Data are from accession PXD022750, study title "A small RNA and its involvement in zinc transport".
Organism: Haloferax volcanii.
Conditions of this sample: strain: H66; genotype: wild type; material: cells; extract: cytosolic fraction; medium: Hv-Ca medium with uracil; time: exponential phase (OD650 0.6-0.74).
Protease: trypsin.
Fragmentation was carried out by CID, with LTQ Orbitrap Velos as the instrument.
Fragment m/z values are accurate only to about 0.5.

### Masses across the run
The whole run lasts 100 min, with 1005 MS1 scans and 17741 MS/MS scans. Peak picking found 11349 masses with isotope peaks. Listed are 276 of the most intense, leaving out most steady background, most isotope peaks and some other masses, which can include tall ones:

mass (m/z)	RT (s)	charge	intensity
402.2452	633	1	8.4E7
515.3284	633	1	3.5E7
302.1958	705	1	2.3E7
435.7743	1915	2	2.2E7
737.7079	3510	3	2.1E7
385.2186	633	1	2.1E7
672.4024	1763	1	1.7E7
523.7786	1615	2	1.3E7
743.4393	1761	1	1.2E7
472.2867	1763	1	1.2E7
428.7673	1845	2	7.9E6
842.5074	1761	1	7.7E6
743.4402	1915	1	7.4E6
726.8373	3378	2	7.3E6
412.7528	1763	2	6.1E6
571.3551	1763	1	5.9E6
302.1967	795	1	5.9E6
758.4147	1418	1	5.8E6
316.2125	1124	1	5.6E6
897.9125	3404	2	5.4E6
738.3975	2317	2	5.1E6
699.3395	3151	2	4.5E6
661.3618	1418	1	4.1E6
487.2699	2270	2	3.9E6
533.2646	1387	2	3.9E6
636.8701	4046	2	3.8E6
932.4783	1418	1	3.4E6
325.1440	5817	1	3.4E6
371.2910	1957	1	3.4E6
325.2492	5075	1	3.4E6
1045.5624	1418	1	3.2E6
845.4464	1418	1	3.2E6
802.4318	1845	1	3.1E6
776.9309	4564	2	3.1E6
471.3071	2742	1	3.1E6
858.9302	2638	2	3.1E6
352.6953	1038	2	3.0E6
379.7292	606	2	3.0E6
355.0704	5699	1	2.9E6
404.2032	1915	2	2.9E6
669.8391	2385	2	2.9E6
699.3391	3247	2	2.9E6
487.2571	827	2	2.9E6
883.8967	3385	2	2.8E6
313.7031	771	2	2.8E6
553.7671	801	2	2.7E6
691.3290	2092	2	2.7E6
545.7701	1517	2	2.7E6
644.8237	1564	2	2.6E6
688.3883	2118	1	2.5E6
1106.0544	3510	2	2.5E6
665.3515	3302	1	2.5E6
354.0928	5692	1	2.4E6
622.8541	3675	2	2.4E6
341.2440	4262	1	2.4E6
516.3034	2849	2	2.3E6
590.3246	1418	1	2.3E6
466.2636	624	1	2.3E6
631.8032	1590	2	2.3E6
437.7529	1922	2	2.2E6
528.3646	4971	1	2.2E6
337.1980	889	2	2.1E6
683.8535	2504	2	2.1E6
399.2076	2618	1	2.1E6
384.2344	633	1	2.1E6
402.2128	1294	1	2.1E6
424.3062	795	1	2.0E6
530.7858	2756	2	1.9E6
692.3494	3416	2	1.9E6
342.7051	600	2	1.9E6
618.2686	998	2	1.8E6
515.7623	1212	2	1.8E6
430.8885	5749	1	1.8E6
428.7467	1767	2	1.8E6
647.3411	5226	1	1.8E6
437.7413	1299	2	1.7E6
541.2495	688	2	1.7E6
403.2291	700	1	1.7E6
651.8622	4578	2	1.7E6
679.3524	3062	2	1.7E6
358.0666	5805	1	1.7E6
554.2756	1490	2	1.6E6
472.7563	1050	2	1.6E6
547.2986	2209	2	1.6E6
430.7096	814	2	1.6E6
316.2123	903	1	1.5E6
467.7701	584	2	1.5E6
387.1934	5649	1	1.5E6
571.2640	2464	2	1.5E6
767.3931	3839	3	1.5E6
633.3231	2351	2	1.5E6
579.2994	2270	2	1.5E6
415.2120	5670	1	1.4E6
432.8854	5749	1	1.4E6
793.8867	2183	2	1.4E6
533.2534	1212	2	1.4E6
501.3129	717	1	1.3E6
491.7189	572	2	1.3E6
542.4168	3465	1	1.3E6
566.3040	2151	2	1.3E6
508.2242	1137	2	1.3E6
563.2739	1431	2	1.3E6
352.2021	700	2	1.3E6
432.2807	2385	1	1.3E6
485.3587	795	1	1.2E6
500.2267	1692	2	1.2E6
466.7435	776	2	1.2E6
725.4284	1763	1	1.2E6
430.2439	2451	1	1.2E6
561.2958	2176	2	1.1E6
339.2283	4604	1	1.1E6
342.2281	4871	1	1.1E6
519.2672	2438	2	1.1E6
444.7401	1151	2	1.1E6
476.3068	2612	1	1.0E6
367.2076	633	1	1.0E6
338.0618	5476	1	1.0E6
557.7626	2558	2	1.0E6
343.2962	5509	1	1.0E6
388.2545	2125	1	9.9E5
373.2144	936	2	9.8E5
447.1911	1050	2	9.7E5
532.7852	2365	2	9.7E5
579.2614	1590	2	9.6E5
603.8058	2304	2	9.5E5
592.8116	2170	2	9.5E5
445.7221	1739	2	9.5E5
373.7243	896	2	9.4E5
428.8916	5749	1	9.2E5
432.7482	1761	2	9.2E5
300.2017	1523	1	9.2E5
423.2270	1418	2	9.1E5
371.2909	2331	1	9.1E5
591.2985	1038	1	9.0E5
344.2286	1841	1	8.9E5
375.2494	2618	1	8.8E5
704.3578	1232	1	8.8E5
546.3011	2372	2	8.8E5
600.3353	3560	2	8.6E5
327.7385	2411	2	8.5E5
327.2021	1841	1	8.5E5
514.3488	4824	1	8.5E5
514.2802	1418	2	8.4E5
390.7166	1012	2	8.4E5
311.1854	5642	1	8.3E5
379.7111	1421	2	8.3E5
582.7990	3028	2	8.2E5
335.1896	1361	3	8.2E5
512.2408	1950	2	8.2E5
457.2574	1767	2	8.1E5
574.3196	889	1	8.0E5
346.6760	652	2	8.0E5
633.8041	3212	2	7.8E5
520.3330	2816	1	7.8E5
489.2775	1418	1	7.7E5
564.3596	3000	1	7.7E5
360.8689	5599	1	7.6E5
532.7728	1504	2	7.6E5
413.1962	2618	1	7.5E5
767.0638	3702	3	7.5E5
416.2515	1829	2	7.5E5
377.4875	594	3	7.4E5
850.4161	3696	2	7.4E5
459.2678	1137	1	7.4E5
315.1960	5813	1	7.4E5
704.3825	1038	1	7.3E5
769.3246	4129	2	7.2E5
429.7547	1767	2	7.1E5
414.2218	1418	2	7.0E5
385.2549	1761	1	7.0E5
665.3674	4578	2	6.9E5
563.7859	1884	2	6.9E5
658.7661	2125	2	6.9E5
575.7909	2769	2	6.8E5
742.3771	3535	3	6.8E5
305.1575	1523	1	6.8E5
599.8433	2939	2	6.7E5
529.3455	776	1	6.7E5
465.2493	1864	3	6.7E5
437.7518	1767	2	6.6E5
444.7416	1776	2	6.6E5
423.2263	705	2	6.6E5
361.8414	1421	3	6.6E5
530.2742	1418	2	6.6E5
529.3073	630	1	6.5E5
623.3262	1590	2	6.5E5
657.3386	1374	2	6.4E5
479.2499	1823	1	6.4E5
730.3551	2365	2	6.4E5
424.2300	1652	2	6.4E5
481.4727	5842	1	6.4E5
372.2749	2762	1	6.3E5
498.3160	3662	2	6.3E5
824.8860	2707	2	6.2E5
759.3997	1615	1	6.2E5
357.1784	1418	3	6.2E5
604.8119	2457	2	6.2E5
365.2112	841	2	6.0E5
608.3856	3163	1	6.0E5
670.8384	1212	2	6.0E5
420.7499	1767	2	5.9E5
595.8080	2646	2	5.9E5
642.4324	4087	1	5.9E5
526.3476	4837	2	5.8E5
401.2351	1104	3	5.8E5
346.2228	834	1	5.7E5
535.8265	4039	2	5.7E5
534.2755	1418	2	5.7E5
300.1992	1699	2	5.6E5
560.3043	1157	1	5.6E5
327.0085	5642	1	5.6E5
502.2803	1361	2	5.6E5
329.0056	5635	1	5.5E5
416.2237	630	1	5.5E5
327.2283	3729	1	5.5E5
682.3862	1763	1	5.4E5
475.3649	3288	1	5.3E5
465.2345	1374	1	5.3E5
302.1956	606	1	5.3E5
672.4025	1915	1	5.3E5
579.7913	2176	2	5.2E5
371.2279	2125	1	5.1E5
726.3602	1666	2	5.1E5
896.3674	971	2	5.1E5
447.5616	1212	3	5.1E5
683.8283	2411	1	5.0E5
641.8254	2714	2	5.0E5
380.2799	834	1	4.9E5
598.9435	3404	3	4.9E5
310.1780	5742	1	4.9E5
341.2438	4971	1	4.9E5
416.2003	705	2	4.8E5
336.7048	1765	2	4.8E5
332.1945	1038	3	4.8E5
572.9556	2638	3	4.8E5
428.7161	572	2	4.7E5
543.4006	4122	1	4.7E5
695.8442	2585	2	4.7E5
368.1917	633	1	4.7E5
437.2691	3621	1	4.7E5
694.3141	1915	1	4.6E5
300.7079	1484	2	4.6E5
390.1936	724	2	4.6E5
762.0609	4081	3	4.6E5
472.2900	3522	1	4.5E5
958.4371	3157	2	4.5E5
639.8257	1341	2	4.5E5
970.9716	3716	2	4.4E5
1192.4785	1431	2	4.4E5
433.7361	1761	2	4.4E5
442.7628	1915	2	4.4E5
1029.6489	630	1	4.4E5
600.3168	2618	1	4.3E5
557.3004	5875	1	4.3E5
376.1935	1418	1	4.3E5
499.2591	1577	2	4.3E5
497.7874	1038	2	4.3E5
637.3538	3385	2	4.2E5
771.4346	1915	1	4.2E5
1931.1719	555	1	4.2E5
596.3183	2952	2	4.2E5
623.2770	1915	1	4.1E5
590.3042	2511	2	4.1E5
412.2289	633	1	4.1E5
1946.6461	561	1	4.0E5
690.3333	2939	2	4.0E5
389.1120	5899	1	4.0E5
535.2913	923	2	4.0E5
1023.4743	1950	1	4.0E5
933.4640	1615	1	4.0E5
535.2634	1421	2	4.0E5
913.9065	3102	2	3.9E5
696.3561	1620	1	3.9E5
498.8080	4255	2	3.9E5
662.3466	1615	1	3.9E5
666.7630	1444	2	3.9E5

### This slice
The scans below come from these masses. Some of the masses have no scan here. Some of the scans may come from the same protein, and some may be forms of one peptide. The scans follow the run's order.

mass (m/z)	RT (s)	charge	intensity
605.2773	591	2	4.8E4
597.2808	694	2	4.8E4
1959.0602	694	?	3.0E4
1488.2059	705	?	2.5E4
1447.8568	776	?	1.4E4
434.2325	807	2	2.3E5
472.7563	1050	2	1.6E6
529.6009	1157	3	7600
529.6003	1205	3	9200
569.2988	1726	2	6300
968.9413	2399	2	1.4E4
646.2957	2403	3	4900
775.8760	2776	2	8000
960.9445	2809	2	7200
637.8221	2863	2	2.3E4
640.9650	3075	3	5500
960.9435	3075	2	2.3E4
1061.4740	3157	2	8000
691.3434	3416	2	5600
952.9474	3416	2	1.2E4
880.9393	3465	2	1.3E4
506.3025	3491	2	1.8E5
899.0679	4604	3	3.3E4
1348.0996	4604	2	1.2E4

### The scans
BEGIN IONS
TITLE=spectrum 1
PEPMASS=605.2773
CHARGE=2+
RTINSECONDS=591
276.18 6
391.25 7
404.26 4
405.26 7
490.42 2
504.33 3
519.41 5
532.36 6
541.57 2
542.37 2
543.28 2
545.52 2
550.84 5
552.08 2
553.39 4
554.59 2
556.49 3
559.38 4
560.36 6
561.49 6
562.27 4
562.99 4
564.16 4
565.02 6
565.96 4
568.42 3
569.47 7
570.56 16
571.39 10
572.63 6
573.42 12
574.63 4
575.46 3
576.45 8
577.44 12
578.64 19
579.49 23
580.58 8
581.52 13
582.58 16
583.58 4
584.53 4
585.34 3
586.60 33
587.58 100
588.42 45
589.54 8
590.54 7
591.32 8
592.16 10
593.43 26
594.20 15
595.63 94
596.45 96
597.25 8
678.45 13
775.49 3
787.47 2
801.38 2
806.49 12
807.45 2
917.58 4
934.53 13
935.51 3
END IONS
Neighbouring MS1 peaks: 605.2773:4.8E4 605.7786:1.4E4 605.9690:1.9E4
Annotated peaks: y3 (405.26), y6 (678.45), y7 (806.49), y8 (934.53), b3 (404.26), b4 (532.36), y5-H2O (573.42), b7-H2O (787.47), precursor-H2O++ (596.45), y7 isotope (807.45), y8 isotope (935.51)
Proposed peptides:
1. M[Oxidation]QQQSSVETR - 99%
Source protein: Acyl-CoA thioesterase (G3A49_00555, A0A8T5BZ73)

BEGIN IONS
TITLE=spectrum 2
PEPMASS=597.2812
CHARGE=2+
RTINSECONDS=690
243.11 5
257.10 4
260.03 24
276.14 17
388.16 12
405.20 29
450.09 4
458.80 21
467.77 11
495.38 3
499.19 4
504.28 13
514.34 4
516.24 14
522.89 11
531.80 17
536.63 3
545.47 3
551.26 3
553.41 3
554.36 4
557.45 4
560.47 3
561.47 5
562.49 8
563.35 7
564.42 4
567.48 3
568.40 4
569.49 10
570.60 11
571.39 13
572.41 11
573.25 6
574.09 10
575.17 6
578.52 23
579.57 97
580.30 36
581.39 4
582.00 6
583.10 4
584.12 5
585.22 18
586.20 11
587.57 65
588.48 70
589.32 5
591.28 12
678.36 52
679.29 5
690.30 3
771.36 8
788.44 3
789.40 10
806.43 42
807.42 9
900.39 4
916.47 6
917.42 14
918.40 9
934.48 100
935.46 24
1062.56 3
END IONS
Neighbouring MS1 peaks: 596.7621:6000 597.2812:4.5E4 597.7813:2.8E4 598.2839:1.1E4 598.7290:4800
Against scan 1, this peptide measures about 15.99 Da lighter. Recurring here: scan 1's y3, y6, y7 and y8. Shifted by that mass: that scan's b3 to 388.16, b4 to 516.24.
Annotated peaks: y2 (276.14), y3 (405.20), y4 (504.28), y5 (591.28), y6 (678.36), y7 (806.43), y8 (934.48), y8++ (467.77), y9 (1062.56), y9++ (531.80), b2 (260.03), b3 (388.16), b4 (516.24), b6 (690.30), b7 (789.40), b8 (918.40), y7-H2O (788.44), y8-H2O (916.47), y8-NH3 (917.42), y8-H2O++ (458.80), y9-H2O++ (522.89), b2-NH3 (243.11), b4-NH3 (499.19), b5-H2O (585.22), b7-H2O (771.36), b8-H2O (900.39), precursor-H2O++ (588.48), y6 isotope (679.29), y7 isotope (807.42), y8 isotope (935.46)
Proposed peptides:
1. MQQQSSVETR - 99%
Source protein: Acyl-CoA thioesterase (G3A49_00555, A0A8T5BZ73)

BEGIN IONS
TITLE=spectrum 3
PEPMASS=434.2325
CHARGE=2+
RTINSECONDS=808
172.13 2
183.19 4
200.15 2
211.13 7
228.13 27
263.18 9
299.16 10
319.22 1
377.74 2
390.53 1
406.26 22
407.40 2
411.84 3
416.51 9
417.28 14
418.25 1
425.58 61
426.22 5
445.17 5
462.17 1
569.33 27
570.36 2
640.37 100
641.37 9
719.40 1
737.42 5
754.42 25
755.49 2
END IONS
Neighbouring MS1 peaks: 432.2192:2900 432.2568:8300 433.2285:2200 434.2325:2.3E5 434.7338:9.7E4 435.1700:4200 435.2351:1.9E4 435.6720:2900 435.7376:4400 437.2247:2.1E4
Annotated peaks: y3 (319.22), y4 (406.26), y5 (569.33), y6 (640.37), y7 (754.42), b2 (228.13), b3 (299.16), y7-NH3 (737.42), b2-NH3 (211.13), b4-NH3 (445.17), precursor-H2O++ (425.58), y4 isotope (407.40), y5 isotope (570.36), y6 isotope (641.37), y7 isotope (755.49)
Proposed peptides:
1. INAYSTAK - 99%
Source protein: Translation initiation factor 5A (eif5a, A0A8T5CTH5)

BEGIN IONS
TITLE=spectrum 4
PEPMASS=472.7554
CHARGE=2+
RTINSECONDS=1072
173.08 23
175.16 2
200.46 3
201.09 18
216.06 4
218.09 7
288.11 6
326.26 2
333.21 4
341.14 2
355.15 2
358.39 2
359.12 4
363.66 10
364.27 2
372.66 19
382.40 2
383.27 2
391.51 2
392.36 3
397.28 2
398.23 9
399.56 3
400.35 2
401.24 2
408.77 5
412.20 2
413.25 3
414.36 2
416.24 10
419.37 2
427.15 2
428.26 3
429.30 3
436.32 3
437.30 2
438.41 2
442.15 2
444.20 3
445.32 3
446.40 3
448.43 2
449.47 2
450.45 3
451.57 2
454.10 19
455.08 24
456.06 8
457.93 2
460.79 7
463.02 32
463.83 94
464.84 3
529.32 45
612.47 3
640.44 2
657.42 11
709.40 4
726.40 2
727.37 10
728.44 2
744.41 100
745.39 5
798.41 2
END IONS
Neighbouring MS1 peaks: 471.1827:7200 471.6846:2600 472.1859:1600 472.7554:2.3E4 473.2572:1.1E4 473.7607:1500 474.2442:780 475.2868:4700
Annotated peaks: y2 (218.09), y3 (333.21), y5 (529.32), y6 (657.42), y7 (744.41), y7++ (372.66), b2 (201.09), b3 (288.11), b4 (416.24), b6 (612.47), b7 (727.37), b8 (798.41), y7-H2O (726.40), y7-H2O++ (363.66), b4-H2O (398.23), b7-H2O (709.40), a2 (173.08), precursor-H2O++ (463.83), b7 isotope (728.44), y7 isotope (745.39)
Proposed peptides:
1. SLSQPVDAK - 99%
Source protein: Translation initiation factor 5A (eif5a, A0A8T5CTH5)

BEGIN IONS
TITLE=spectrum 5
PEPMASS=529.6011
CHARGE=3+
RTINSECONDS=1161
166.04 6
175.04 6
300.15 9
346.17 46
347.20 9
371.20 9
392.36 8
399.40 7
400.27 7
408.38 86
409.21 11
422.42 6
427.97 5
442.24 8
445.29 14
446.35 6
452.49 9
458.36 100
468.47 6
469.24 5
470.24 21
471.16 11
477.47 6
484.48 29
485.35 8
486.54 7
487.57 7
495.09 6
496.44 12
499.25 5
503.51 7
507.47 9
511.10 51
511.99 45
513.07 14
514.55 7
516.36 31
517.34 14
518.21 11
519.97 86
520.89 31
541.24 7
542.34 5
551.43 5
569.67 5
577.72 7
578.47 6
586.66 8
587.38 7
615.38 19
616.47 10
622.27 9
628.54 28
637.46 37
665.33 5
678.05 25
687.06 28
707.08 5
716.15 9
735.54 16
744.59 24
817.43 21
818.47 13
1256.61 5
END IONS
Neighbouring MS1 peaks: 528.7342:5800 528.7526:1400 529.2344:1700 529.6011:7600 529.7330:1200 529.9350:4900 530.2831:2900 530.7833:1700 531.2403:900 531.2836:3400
Annotated peaks: y1 (175.04), y2++ (166.04), y7++ (408.38), y9++ (551.43), y10++ (586.66), y11++ (637.46), y12++ (687.06), y12+++ (458.36), y13++ (744.59), b6 (615.38), b12 (1256.61), b13++ (707.08), y12-H2O++ (678.05), y13-H2O++ (735.54), y11-H2O++ or b12++ (628.54), b6 isotope (616.47)
Proposed peptides:
1. VDVTAERPSEGDRR - 99%
Source protein: Acyl-CoA thioesterase (G3A49_00555, A0A8T5BZ73)

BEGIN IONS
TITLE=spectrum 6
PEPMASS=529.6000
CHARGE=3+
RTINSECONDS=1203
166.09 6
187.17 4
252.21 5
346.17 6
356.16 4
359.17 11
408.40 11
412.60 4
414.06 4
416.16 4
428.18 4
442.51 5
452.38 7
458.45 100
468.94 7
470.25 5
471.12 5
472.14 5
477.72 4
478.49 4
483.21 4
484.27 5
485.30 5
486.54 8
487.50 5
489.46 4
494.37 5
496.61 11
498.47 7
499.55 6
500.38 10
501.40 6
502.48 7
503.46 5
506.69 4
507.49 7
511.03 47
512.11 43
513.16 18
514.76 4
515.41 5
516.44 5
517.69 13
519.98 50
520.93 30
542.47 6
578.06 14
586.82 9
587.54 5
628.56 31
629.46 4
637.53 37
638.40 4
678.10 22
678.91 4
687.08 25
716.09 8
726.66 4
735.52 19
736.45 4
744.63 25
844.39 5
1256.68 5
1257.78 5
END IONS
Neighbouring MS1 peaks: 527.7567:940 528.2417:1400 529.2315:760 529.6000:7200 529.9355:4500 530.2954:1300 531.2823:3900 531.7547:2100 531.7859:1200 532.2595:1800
Same precursor as scan 5. Recurring here: scan 5's y2++, y10++, y11++, y12++, y12+++ and y13++.
Annotated peaks: y2++ (166.09), y4++ (252.21), y10++ (586.82), y11++ (637.53), y12++ (687.08), y12+++ (458.45), y13++ (744.63), y13+++ (496.61), y3-H2O (428.18), y10-H2O++ (578.06), y12-H2O++ (678.10), y13-H2O++ (735.52), a2 (187.17), y8++ or b5 (486.54), b12++ or y11-H2O++ (628.56)
Proposed peptides:
1. VDVTAERPSEGDRR - 99%
Source protein: Acyl-CoA thioesterase (G3A49_00555, A0A8T5BZ73)

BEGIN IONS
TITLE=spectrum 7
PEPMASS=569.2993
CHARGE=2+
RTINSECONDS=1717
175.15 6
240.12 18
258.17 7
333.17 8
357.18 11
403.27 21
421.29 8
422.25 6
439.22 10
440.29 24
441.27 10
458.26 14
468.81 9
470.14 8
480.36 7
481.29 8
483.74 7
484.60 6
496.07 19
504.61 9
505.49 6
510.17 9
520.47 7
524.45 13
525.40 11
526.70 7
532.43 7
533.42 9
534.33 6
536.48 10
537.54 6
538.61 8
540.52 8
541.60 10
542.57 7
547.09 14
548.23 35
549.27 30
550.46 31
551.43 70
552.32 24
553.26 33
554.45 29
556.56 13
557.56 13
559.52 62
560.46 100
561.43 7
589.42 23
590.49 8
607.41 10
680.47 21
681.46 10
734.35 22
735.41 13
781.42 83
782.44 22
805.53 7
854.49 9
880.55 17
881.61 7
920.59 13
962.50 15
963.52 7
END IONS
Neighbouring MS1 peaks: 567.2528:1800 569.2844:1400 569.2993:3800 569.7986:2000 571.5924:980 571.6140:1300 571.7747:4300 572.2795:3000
Annotated peaks: y3 (333.17), y4 (470.14), y6 (680.47), y7 (781.42), y8 (880.55), b2 (258.17), b3 (357.18), b4 (458.26), b7 (805.53), b7++ (403.27), b8 (920.59), b2-H2O (240.12), b4-H2O (440.29), b5-H2O (553.26), precursor-H2O++ (560.46), y6 isotope (681.46), y7 isotope (782.44), y8 isotope (881.61)
Proposed peptides:
1. [Acetyl]-SQVTLPHDAK - 99%
Source protein: Probable cobalt-precorrin-6B C(15)-methyltransferase (decarboxylating) (cbiT, A0A384L292)

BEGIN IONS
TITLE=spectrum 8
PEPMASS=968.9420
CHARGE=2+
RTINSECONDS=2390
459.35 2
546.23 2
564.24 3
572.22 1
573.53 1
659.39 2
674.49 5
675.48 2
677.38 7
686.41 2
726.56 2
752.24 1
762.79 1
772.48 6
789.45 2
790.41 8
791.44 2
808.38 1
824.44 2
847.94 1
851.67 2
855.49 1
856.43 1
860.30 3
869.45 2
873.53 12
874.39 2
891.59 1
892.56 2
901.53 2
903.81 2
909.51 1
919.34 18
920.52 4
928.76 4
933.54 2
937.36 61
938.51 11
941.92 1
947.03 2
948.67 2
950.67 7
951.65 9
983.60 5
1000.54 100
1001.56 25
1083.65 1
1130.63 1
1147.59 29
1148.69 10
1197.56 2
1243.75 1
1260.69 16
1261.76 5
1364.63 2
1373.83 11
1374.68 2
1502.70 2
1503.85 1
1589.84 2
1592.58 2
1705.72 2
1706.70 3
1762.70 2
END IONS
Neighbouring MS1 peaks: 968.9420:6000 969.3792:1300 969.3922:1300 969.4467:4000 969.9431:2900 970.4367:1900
Annotated peaks: y4 (459.35), y6 (674.49), y7 (789.45), y9 (1000.54), y10 (1147.59), y11 (1260.69), y12 (1373.83), b5 (564.24), b6 (677.38), b7 (790.41), b8 (937.36), b12 (1364.63), y9-NH3 (983.60), b6-H2O (659.39), b8-H2O (919.34), y6 isotope (675.48), b7 isotope (791.44), b8-H2O isotope (920.52), b8 isotope (938.51), y9 isotope (1001.56), y10 isotope (1148.69), y11 isotope (1261.76), y12 isotope (1374.68)
Proposed peptides:
1. AEM[Oxidation]SEILM[Oxidation]PNDTNNLGR - 99%
Source protein: Acyl-CoA thioesterase (G3A49_00555, A0A8T5BZ73)

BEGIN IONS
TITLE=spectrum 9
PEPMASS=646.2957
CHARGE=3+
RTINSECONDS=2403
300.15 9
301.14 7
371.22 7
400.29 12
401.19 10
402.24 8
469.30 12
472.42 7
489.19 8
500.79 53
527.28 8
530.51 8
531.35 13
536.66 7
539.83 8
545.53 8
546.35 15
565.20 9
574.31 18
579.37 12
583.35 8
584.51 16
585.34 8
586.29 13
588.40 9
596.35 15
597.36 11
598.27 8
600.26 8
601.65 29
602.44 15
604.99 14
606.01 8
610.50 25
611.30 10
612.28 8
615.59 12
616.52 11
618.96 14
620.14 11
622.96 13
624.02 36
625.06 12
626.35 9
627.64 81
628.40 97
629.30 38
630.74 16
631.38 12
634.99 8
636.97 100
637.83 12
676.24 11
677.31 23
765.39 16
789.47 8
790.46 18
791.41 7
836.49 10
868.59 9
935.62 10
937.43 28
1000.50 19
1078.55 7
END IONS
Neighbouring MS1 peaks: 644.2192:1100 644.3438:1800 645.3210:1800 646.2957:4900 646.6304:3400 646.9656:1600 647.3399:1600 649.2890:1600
The same neutral mass as scan 8, in a different charge state and at about the same time. Recurring here: that scan's b6, b7, b8, y7 and y9.
Annotated peaks: y7 (789.47), y9 (1000.50), y9++ (500.79), y10++ (574.31), y11++ (630.74), b6 (677.31), b7 (790.46), b8 (937.43), b8++ (469.30), b7 isotope (791.41)
Proposed peptides:
1. AEM[Oxidation]SEILM[Oxidation]PNDTNNLGR - 90%
Source protein: Acyl-CoA thioesterase (G3A49_00555, A0A8T5BZ73)

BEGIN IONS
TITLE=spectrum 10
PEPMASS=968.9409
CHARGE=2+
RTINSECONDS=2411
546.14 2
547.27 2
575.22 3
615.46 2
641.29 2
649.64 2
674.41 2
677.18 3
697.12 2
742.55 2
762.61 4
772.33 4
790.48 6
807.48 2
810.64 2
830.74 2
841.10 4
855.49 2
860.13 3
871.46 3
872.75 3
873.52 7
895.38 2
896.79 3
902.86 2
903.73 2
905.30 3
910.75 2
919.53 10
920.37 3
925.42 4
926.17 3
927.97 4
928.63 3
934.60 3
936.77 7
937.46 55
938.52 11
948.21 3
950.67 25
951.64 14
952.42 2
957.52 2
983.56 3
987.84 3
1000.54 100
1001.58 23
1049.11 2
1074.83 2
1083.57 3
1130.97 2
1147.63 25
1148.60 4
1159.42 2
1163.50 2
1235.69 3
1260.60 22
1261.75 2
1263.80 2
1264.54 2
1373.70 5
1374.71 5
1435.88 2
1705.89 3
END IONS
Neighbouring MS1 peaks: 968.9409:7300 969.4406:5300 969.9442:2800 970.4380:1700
The same neutral mass as scan 9, in a different charge state and at about the same time. The peaks in common include that scan's b6, b7, b8 and y9.
Annotated peaks: y6 (674.41), y9 (1000.54), y10 (1147.63), y11 (1260.60), y12 (1373.70), b6 (677.18), b7 (790.48), b8 (937.46), b15 (1705.89), y9-NH3 (983.56), b8-H2O (919.53), b8-H2O isotope (920.37), b8 isotope (938.52), y9 isotope (1001.58), y11 isotope (1261.75), y12 isotope (1374.71)
Proposed peptides:
1. AEM[Oxidation]SEILM[Oxidation]PNDTNNLGR - 99%
Source protein: Acyl-CoA thioesterase (G3A49_00555, A0A8T5BZ73)

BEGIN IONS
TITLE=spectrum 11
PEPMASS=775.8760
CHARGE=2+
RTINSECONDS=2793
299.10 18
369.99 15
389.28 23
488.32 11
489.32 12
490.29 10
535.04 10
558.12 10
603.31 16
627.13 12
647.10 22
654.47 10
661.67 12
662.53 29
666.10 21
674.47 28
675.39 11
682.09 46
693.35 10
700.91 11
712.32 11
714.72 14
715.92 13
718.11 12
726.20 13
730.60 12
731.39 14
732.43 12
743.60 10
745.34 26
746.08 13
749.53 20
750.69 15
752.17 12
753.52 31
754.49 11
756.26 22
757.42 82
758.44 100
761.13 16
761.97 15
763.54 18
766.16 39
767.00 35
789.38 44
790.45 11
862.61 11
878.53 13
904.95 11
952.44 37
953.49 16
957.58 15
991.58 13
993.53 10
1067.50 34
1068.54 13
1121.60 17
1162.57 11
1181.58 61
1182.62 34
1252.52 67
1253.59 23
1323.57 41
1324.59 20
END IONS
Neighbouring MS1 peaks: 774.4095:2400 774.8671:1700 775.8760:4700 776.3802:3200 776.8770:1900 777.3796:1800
Annotated peaks: y3 (389.28), y4 (488.32), y5 (603.31), y6 (674.47), y7 (789.38), y8 (952.44), y9 (1067.50), y10 (1181.58), y11 (1252.52), y12 (1323.57), y12++ (662.53), b3 (299.10), b11 (1162.57), b7-NH3 (745.34), y6 isotope (675.39), y7 isotope (790.45), y8 isotope (953.49), y9 isotope (1068.54), y10 isotope (1182.62), y11 isotope (1253.59), y12 isotope (1324.59)
Proposed peptides:
1. NLAANDYDADVTLR - 99%
Source protein: Probable cobalt-precorrin-6B C(15)-methyltransferase (decarboxylating) (cbiT, A0A384L292)

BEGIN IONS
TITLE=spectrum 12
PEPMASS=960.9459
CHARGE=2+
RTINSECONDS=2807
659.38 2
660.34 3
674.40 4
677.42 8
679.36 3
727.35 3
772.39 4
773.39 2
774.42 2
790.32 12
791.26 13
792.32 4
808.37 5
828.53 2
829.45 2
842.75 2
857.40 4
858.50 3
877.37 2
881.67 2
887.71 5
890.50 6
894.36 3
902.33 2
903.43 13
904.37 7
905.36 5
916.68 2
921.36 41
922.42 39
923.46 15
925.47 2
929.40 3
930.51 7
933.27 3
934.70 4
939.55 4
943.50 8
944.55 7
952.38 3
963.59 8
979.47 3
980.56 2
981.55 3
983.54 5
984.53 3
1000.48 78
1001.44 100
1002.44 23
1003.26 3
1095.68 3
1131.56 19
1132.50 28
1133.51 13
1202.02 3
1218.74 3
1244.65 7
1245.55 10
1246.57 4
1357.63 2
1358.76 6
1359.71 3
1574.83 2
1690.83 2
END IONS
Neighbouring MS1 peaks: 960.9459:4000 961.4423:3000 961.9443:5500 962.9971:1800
Relative to scan 9, the neutral mass is about 15.99 Da lighter. Recurring here: scan 9's b6, b7 and y9. Moved by the same mass: that scan's b8 to 921.36.
Annotated peaks: y6 (674.40), y8 (903.43), y9 (1000.48), y10 (1131.56), y11 (1244.65), y12 (1357.63), y12++ (679.36), y16++ (925.47), b6 (677.42), b7 (790.32), b8 (921.36), b10 (1132.50), y9-NH3 (983.54), b6-H2O (659.38), b9-NH3 (1001.44), y8 isotope (904.37), y9-NH3 isotope (984.53), b9-NH3 isotope (1002.44), b10 isotope (1133.51)
Proposed peptides:
1. AEM[Oxidation]SEILMPNDTNNLGR - 99%
Source protein: Acyl-CoA thioesterase (G3A49_00555, A0A8T5BZ73)

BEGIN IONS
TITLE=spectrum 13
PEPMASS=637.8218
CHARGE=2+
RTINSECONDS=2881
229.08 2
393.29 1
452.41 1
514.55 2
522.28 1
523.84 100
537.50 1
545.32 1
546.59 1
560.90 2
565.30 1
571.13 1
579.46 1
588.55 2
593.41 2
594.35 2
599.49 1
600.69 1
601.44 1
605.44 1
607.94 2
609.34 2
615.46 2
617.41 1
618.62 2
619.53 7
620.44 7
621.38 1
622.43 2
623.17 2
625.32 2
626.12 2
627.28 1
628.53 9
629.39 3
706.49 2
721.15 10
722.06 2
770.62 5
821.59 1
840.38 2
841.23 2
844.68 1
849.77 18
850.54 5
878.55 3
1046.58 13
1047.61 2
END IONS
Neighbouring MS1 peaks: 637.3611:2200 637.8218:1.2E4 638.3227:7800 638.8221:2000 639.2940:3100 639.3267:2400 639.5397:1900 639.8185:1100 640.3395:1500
Annotated peaks: y8 (878.55), y10 (1046.58), y10++ (523.84), b7-H2O (622.43), precursor-H2O++ (628.53), y10 isotope (1047.61)
Proposed peptides:
1. VEPAGDAIEAFR - 99%
Source protein: Probable cobalt-precorrin-6B C(15)-methyltransferase (decarboxylating) (cbiT, A0A384L292)

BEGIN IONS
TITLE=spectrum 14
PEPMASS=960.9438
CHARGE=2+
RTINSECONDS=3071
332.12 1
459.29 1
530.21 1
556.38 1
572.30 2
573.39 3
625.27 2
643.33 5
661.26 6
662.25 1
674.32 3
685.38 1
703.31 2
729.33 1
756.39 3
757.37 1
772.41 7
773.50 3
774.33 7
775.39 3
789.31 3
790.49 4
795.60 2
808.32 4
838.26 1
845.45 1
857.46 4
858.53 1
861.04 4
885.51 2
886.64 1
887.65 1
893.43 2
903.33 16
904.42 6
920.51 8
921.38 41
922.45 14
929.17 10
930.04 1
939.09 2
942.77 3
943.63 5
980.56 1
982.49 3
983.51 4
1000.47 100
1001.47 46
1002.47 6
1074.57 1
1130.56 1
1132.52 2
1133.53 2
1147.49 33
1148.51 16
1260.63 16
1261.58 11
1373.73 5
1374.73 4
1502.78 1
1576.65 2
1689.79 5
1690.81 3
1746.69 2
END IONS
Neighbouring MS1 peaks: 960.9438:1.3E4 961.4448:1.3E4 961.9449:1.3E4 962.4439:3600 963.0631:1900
Same precursor as scan 12, but 4 min later. A modification may sit on another residue here, which would move the fragments between the two sites. The peaks in common include scan 12's b8, b10, y6 and y9.
Annotated peaks: y4 (459.29), y5 (573.39), y6 (674.32), y7 (789.31), y9 (1000.47), y10 (1147.49), y11 (1260.63), y12 (1373.73), y15++ (861.04), b3 (332.12), b6 (661.26), b7 (774.33), b8 (921.38), b10 (1132.52), b14 (1576.65), b15 (1689.79), y7-NH3 (772.41), y9-H2O (982.49), y9-NH3 (983.51), b5-H2O (530.21), b6-H2O (643.33), b7-H2O (756.39), y8 or b8-H2O (903.33), b6 isotope (662.25), b7-H2O isotope (757.37), y7-NH3 isotope (773.50), b7 isotope (775.39), b8 isotope (922.45), y9 isotope (1001.47), b10 isotope (1133.53), y10 isotope (1148.51), y11 isotope (1261.58), y12 isotope (1374.73), b15 isotope (1690.81)
Proposed peptides:
1. AEMSEILM[Oxidation]PNDTNNLGR - 99%
Source protein: Acyl-CoA thioesterase (G3A49_00555, A0A8T5BZ73)

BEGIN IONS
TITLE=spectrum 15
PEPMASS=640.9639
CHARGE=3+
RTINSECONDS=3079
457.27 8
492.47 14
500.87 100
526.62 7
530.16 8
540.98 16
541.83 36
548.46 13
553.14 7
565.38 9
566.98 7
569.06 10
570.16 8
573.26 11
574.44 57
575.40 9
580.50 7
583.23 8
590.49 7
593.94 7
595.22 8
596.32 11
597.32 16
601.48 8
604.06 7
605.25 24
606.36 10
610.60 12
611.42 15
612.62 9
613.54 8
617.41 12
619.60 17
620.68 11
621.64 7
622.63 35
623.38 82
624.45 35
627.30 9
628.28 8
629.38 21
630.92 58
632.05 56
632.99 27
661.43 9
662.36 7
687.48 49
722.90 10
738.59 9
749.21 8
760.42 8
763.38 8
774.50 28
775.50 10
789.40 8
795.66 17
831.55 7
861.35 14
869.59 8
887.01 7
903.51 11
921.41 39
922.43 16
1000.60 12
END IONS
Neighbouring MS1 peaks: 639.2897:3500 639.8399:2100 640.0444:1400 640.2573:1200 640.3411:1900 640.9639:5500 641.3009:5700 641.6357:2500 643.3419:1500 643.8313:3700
Same neutral mass as scan 14, in a different charge state and at about the same time. Recurring here: scan 14's b6, b7, b8, y5, y7, y9 and y15++.
Annotated peaks: y5 (573.26), y7 (789.40), y8 (903.51), y9 (1000.60), y9++ (500.87), y10++ (574.44), y11++ (630.92), y12++ (687.48), y14++ (795.66), y15++ (861.35), b5 (548.46), b6 (661.43), b7 (774.50), b8 (921.41), b10++ (566.98), b7 isotope (775.50), b8 isotope (922.43)
Proposed peptides:
1. AEMSEILM[Oxidation]PNDTNNLGR - 99%
Source protein: Acyl-CoA thioesterase (G3A49_00555, A0A8T5BZ73)

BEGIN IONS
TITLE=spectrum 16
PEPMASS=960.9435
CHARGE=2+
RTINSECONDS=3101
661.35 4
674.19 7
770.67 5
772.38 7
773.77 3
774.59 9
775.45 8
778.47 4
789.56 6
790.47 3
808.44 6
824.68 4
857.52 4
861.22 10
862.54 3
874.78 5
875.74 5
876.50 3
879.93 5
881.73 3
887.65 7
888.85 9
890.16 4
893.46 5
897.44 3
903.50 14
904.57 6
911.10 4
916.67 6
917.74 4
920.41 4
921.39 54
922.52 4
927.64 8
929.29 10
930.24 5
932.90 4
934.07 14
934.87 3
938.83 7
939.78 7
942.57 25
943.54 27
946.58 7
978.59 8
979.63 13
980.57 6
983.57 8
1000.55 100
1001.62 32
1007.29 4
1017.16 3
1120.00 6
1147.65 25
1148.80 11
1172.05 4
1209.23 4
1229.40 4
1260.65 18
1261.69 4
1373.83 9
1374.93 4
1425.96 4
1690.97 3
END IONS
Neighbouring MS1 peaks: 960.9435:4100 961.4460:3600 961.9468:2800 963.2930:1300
Same precursor as scan 14 and at about the same time. Shared peaks include that scan's b7, b8, y7, y9, y10, y11, y12 and y15++.
Annotated peaks: y7 (789.56), y8 (903.50), y9 (1000.55), y10 (1147.65), y11 (1260.65), y12 (1373.83), y15++ (861.22), b6 (661.35), b7 (774.59), b8 (921.39), y7-NH3 (772.38), y9-NH3 (983.57), a8 (893.46), y7 isotope (790.47), y8 isotope (904.57), b8 isotope (922.52), y9 isotope (1001.62), y10 isotope (1148.80), y11 isotope (1261.69), y12 isotope (1374.93)
Proposed peptides:
1. AEMSEILM[Oxidation]PNDTNNLGR - 99%
Source protein: Acyl-CoA thioesterase (G3A49_00555, A0A8T5BZ73)

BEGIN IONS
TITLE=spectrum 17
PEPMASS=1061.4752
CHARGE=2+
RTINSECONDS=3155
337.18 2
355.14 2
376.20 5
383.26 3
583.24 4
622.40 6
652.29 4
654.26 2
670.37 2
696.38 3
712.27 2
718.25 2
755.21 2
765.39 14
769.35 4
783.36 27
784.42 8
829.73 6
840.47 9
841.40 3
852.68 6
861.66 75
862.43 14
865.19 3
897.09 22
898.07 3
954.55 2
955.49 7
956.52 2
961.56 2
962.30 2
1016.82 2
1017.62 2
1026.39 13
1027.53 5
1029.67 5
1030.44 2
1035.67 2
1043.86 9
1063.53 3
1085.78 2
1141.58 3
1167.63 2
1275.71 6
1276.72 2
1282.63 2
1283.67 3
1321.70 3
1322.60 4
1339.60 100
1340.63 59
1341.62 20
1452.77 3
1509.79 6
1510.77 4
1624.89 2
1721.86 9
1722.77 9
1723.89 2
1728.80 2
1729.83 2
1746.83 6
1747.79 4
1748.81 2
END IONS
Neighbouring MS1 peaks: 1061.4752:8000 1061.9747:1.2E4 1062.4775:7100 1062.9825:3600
Annotated peaks: y4 (376.20), y6 (622.40), y7 (769.35), y8 (840.47), y9 (955.49), y10 (1026.39), y11 (1141.58), y13 (1339.60), y14 (1452.77), y15 (1509.79), y17 (1721.86), y17++ (861.66), y18++ (897.09), y19++ (961.56), b7 (670.37), b8 (783.36), b12 (1167.63), b13 (1282.63), b17 (1746.83), y13-H2O (1321.70), y13-NH3 (1322.60), b4-H2O (383.26), b7-H2O (652.29), b8-H2O (765.39), b17-H2O (1728.80), b8 isotope (784.42), y8 isotope (841.40), y9 isotope (956.52), y10 isotope (1027.53), y13 isotope (1340.63), y15 isotope (1510.77), y17 isotope (1722.77), b17 isotope (1747.79)
Proposed peptides:
1. EAEAPDGLPTDADAM[Oxidation]FVGGSR - 99%
Source protein: Probable cobalt-precorrin-6B C(15)-methyltransferase (decarboxylating) (cbiT, A0A384L292)

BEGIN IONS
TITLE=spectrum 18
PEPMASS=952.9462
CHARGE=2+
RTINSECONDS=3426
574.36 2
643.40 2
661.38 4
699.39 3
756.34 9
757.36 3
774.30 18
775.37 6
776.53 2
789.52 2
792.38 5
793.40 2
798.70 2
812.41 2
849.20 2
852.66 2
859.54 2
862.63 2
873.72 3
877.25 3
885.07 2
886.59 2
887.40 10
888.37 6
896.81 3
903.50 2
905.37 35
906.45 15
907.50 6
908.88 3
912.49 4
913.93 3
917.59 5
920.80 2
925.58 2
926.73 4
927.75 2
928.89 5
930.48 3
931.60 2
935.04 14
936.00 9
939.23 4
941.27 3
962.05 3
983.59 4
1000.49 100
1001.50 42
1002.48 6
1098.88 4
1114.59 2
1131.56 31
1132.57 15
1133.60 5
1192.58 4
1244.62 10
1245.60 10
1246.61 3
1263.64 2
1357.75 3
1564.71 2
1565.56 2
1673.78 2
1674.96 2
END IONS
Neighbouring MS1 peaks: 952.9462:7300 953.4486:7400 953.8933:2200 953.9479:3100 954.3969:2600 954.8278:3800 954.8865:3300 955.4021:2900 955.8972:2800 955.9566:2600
Against scan 15, this peptide measures about 15.99 Da lighter. The peaks in common include scan 15's b6, b7, y7, y8 and y9. Shifted by that mass: that scan's b8 to 905.37.
Annotated peaks: y7 (789.52), y8 (903.50), y9 (1000.49), y10 (1131.56), y11 (1244.62), y12 (1357.75), y16++ (917.59), b6 (661.38), b7 (774.30), b8 (905.37), b9 (1002.48), b15 (1673.78), y10-NH3 (1114.59), b6-H2O (643.40), b7-H2O (756.34), b8-H2O (887.40), b7 isotope (775.37), b8-H2O isotope (888.37), b8 isotope (906.45), y9 isotope (1001.50), y10 isotope (1132.57), y11 isotope (1245.60), b15 isotope (1674.96)
Proposed peptides:
1. AEMSEILMPNDTNNLGR - 99%
Source protein: Acyl-CoA thioesterase (G3A49_00555, A0A8T5BZ73)

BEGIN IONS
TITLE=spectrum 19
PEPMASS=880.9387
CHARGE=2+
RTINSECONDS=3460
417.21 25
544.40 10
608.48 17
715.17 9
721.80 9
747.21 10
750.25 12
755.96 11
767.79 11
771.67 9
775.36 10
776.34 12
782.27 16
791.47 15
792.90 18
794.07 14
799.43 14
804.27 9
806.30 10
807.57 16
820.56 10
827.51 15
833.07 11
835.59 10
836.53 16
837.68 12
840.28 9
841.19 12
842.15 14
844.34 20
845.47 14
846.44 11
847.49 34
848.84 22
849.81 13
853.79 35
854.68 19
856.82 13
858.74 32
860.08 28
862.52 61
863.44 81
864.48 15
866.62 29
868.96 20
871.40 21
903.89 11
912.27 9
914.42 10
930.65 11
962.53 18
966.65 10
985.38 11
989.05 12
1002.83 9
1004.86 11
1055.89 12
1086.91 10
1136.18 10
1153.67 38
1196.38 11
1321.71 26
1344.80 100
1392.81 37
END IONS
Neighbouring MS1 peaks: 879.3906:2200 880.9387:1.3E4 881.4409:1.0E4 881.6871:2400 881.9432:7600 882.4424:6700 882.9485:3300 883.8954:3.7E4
Annotated peaks: y4 (417.21), y8 (799.43), y9 (914.42), y10 (985.38), y12 (1153.67), y14 (1321.71), y15 (1392.81), b7 (608.48), b10 (847.49), b11 (962.53), b15 (1344.80)
Proposed peptides:
1. VGLVAPAPAADPDGLPADD - 90%
Source protein: EamA family transporter (JK351_12250, A0A8T5CZG6)

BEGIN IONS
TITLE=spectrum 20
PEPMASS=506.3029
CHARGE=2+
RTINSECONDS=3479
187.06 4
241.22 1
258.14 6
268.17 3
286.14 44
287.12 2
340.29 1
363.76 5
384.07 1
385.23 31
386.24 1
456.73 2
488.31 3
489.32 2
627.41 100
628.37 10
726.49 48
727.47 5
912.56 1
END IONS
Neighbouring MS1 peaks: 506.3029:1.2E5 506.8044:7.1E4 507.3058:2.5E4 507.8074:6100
Annotated peaks: y5 (627.41), y6 (726.49), y6++ (363.76), y7 (912.56), b2 (286.14), b3 (385.23), b2-H2O (268.17), a2 (258.14), b3 isotope (386.24), y5 isotope (628.37), y6 isotope (727.47)
Proposed peptides:
1. VWVPIIER - 90%
Source protein: Translation initiation factor 5A (eif5a, A0A8T5CTH5)

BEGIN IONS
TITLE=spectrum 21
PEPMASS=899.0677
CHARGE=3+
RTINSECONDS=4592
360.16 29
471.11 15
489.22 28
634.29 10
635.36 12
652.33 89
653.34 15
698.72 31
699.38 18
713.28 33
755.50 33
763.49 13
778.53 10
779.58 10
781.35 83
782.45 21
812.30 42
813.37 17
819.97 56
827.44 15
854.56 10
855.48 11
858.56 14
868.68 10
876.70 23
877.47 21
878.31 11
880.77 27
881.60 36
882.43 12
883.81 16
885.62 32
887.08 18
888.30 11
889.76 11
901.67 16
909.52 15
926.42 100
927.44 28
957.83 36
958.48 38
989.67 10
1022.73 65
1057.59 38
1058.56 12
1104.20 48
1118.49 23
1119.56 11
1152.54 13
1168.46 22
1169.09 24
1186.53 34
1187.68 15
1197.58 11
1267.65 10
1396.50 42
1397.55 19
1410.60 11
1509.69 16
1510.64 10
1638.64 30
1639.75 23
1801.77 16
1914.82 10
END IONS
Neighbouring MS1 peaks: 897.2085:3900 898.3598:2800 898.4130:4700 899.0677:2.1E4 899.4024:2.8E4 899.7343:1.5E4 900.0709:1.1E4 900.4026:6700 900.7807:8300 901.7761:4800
Annotated peaks: y3 (360.16), y4 (489.22), y5 (652.33), y6 (781.35), y8 (1057.59), y9 (1186.53), y14++ (885.62), b7 (812.30), b8 (926.42), b10 (1152.54), b11 (1267.65), b12 (1396.50), b12++ (698.72), b13 (1509.69), b13++ (755.50), b14 (1638.64), b14++ (819.97), b15 (1801.77), b15++ (901.67), b16 (1914.82), b16++ (957.83), b17++ (1022.73), b18++ (1104.20), y5-NH3 (635.36), y11-H2O (1410.60), y12-H2O++ (763.49), b11++ or y5-H2O (634.29), b19++ or y9-H2O (1168.46), y5 isotope (653.34), y6 isotope (782.45), b7 isotope (813.37), b8 isotope (927.44), y8 isotope (1058.56), y9 isotope (1187.68), b12 isotope (1397.55), b13 isotope (1510.64), b14 isotope (1639.75)
Proposed peptides:
1. IPDEEDLNPEDEIEYLEYEGQR - 99%
Source protein: Translation initiation factor 5A (eif5a, A0A8T5CTH5)

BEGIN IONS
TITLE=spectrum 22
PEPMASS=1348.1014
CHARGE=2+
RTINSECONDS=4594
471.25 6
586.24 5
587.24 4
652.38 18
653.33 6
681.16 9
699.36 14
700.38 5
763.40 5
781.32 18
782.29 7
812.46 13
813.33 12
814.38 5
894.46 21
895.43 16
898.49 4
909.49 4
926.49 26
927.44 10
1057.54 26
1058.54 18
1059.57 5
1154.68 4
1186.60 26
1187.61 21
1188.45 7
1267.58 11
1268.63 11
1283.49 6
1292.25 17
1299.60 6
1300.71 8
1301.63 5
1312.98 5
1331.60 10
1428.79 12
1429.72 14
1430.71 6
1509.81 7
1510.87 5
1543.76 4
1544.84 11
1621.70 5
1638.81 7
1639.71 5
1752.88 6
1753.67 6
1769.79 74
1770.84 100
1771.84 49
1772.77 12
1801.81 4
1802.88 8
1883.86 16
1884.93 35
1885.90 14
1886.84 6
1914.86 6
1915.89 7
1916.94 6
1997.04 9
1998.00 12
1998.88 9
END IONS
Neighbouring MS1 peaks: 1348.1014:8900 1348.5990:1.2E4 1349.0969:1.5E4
The same neutral mass as scan 21, in a different charge state and at about the same time. Shared peaks include that scan's b13, b14, b15, b16, y5, y6, y8 and y9.
Annotated peaks: y5 (652.38), y6 (781.32), y7 (894.46), y8 (1057.54), y9 (1186.60), y10 (1299.60), y11 (1428.79), y12 (1543.76), y14 (1769.79), y15 (1883.86), y16 (1997.04), b6 (699.36), b7 (812.46), b8 (926.49), b11 (1267.58), b13 (1509.81), b14 (1638.81), b15 (1801.81), b16 (1914.86), y4-H2O (471.25), y14-NH3 (1752.88), b8-NH3 (909.49), b14-NH3 (1621.70), a8 (898.49), y5 isotope (653.33), b6 isotope (700.38), y6 isotope (782.29), b8 isotope (927.44), y8 isotope (1058.54), y9 isotope (1187.61), b11 isotope (1268.63), b13 isotope (1510.87), b14 isotope (1639.71), y14 isotope (1770.84), b16 isotope (1915.89), y16 isotope (1998.00)
Proposed peptides:
1. IPDEEDLNPEDEIEYLEYEGQR - 99%
Source protein: Translation initiation factor 5A (eif5a, A0A8T5CTH5)

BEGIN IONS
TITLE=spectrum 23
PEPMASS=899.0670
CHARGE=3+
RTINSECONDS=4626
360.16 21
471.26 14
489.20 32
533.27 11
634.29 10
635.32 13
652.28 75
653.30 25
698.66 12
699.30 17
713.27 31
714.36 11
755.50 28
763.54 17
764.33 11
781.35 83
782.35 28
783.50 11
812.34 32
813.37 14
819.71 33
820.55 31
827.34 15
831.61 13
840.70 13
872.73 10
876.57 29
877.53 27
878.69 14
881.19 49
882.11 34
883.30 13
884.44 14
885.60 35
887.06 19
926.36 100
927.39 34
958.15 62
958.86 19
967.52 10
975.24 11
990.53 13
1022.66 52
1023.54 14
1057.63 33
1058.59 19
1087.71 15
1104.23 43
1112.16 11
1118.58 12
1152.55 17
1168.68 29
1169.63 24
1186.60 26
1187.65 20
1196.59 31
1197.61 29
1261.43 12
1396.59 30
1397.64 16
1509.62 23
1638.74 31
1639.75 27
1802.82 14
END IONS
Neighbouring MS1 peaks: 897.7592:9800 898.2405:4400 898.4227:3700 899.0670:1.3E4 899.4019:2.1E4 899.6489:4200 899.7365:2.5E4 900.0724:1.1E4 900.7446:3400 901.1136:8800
Same precursor as scan 21. The peaks in common include that scan's b18++, y3, y4, y5, y6, y8, y9 and y14++.
Annotated peaks: y3 (360.16), y4 (489.20), y5 (652.28), y6 (781.35), y8 (1057.63), y9 (1186.60), y14++ (885.60), b6 (699.30), b7 (812.34), b8 (926.36), b10 (1152.55), b12 (1396.59), b12++ (698.66), b13 (1509.62), b13++ (755.50), b14 (1638.74), b14++ (819.71), b16++ (958.15), b17++ (1022.66), b18++ (1104.23), b19++ (1168.68), b21++ (1261.43), y4-H2O (471.26), y5-NH3 (635.32), y12-H2O++ (763.54), y14-H2O++ (876.57), y18-H2O++ (1112.16), b11++ or y5-H2O (634.29), y5 isotope (653.30), y6 isotope (782.35), b7 isotope (813.37), b8 isotope (927.39), y8 isotope (1058.59), y9 isotope (1187.65), b12 isotope (1397.64), b14 isotope (1639.75)
Proposed peptides:
1. IPDEEDLNPEDEIEYLEYEGQR - 99%
Source protein: Translation initiation factor 5A (eif5a, A0A8T5CTH5)

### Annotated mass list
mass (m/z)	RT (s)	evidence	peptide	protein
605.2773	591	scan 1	M[Oxidation]QQQSSVETR	Acyl-CoA thioesterase (A0A8T5BZ73)
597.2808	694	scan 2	MQQQSSVETR	Acyl-CoA thioesterase (A0A8T5BZ73)
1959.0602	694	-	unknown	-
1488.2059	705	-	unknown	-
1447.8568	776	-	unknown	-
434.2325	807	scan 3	INAYSTAK	eif5a
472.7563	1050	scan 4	SLSQPVDAK	eif5a
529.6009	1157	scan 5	VDVTAERPSEGDRR	Acyl-CoA thioesterase (A0A8T5BZ73)
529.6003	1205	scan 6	VDVTAERPSEGDRR	Acyl-CoA thioesterase (A0A8T5BZ73)
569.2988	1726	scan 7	[Acetyl]-SQVTLPHDAK	cbiT
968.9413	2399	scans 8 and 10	AEM[Oxidation]SEILM[Oxidation]PNDTNNLGR	Acyl-CoA thioesterase (A0A8T5BZ73)
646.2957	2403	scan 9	AEM[Oxidation]SEILM[Oxidation]PNDTNNLGR	Acyl-CoA thioesterase (A0A8T5BZ73)
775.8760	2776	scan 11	NLAANDYDADVTLR	cbiT
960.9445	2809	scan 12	AEM[Oxidation]SEILMPNDTNNLGR	Acyl-CoA thioesterase (A0A8T5BZ73)
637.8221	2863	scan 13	VEPAGDAIEAFR	cbiT
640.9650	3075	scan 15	AEMSEILM[Oxidation]PNDTNNLGR	Acyl-CoA thioesterase (A0A8T5BZ73)
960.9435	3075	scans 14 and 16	AEMSEILM[Oxidation]PNDTNNLGR	Acyl-CoA thioesterase (A0A8T5BZ73)
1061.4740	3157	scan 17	EAEAPDGLPTDADAM[Oxidation]FVGGSR	cbiT
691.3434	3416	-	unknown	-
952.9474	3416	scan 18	AEMSEILMPNDTNNLGR	Acyl-CoA thioesterase (A0A8T5BZ73)
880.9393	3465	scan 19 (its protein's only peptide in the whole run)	VGLVAPAPAADPDGLPADD	EamA family transporter (A0A8T5CZG6) (rests on one peptide)
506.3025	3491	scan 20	VWVPIIER	eif5a
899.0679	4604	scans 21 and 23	IPDEEDLNPEDEIEYLEYEGQR	eif5a
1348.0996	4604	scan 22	IPDEEDLNPEDEIEYLEYEGQR	eif5a

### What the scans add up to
- Scans 1, 2, 5, 6, 8, 9, 10, 12, 14, 15, 16 and 18: 3 peptides of Acyl-CoA thioesterase (G3A49_00555, A0A8T5BZ73). These scans cover residues 1-10, 17-33 and 97-110 of its 164 residues.
- Scans 3, 4, 20, 21, 22 and 23: 4 peptides of Translation initiation factor 5A (eif5a, A0A8T5CTH5). These scans cover residues 26-33, 56-72 and 100-121 of its 124 residues.
- Scans 7, 11, 13 and 17: 4 peptides of Probable cobalt-precorrin-6B C(15)-methyltransferase (decarboxylating) (cbiT, A0A384L292). These scans cover residues 2-11, 72-106 and 130-141 of its 184 residues.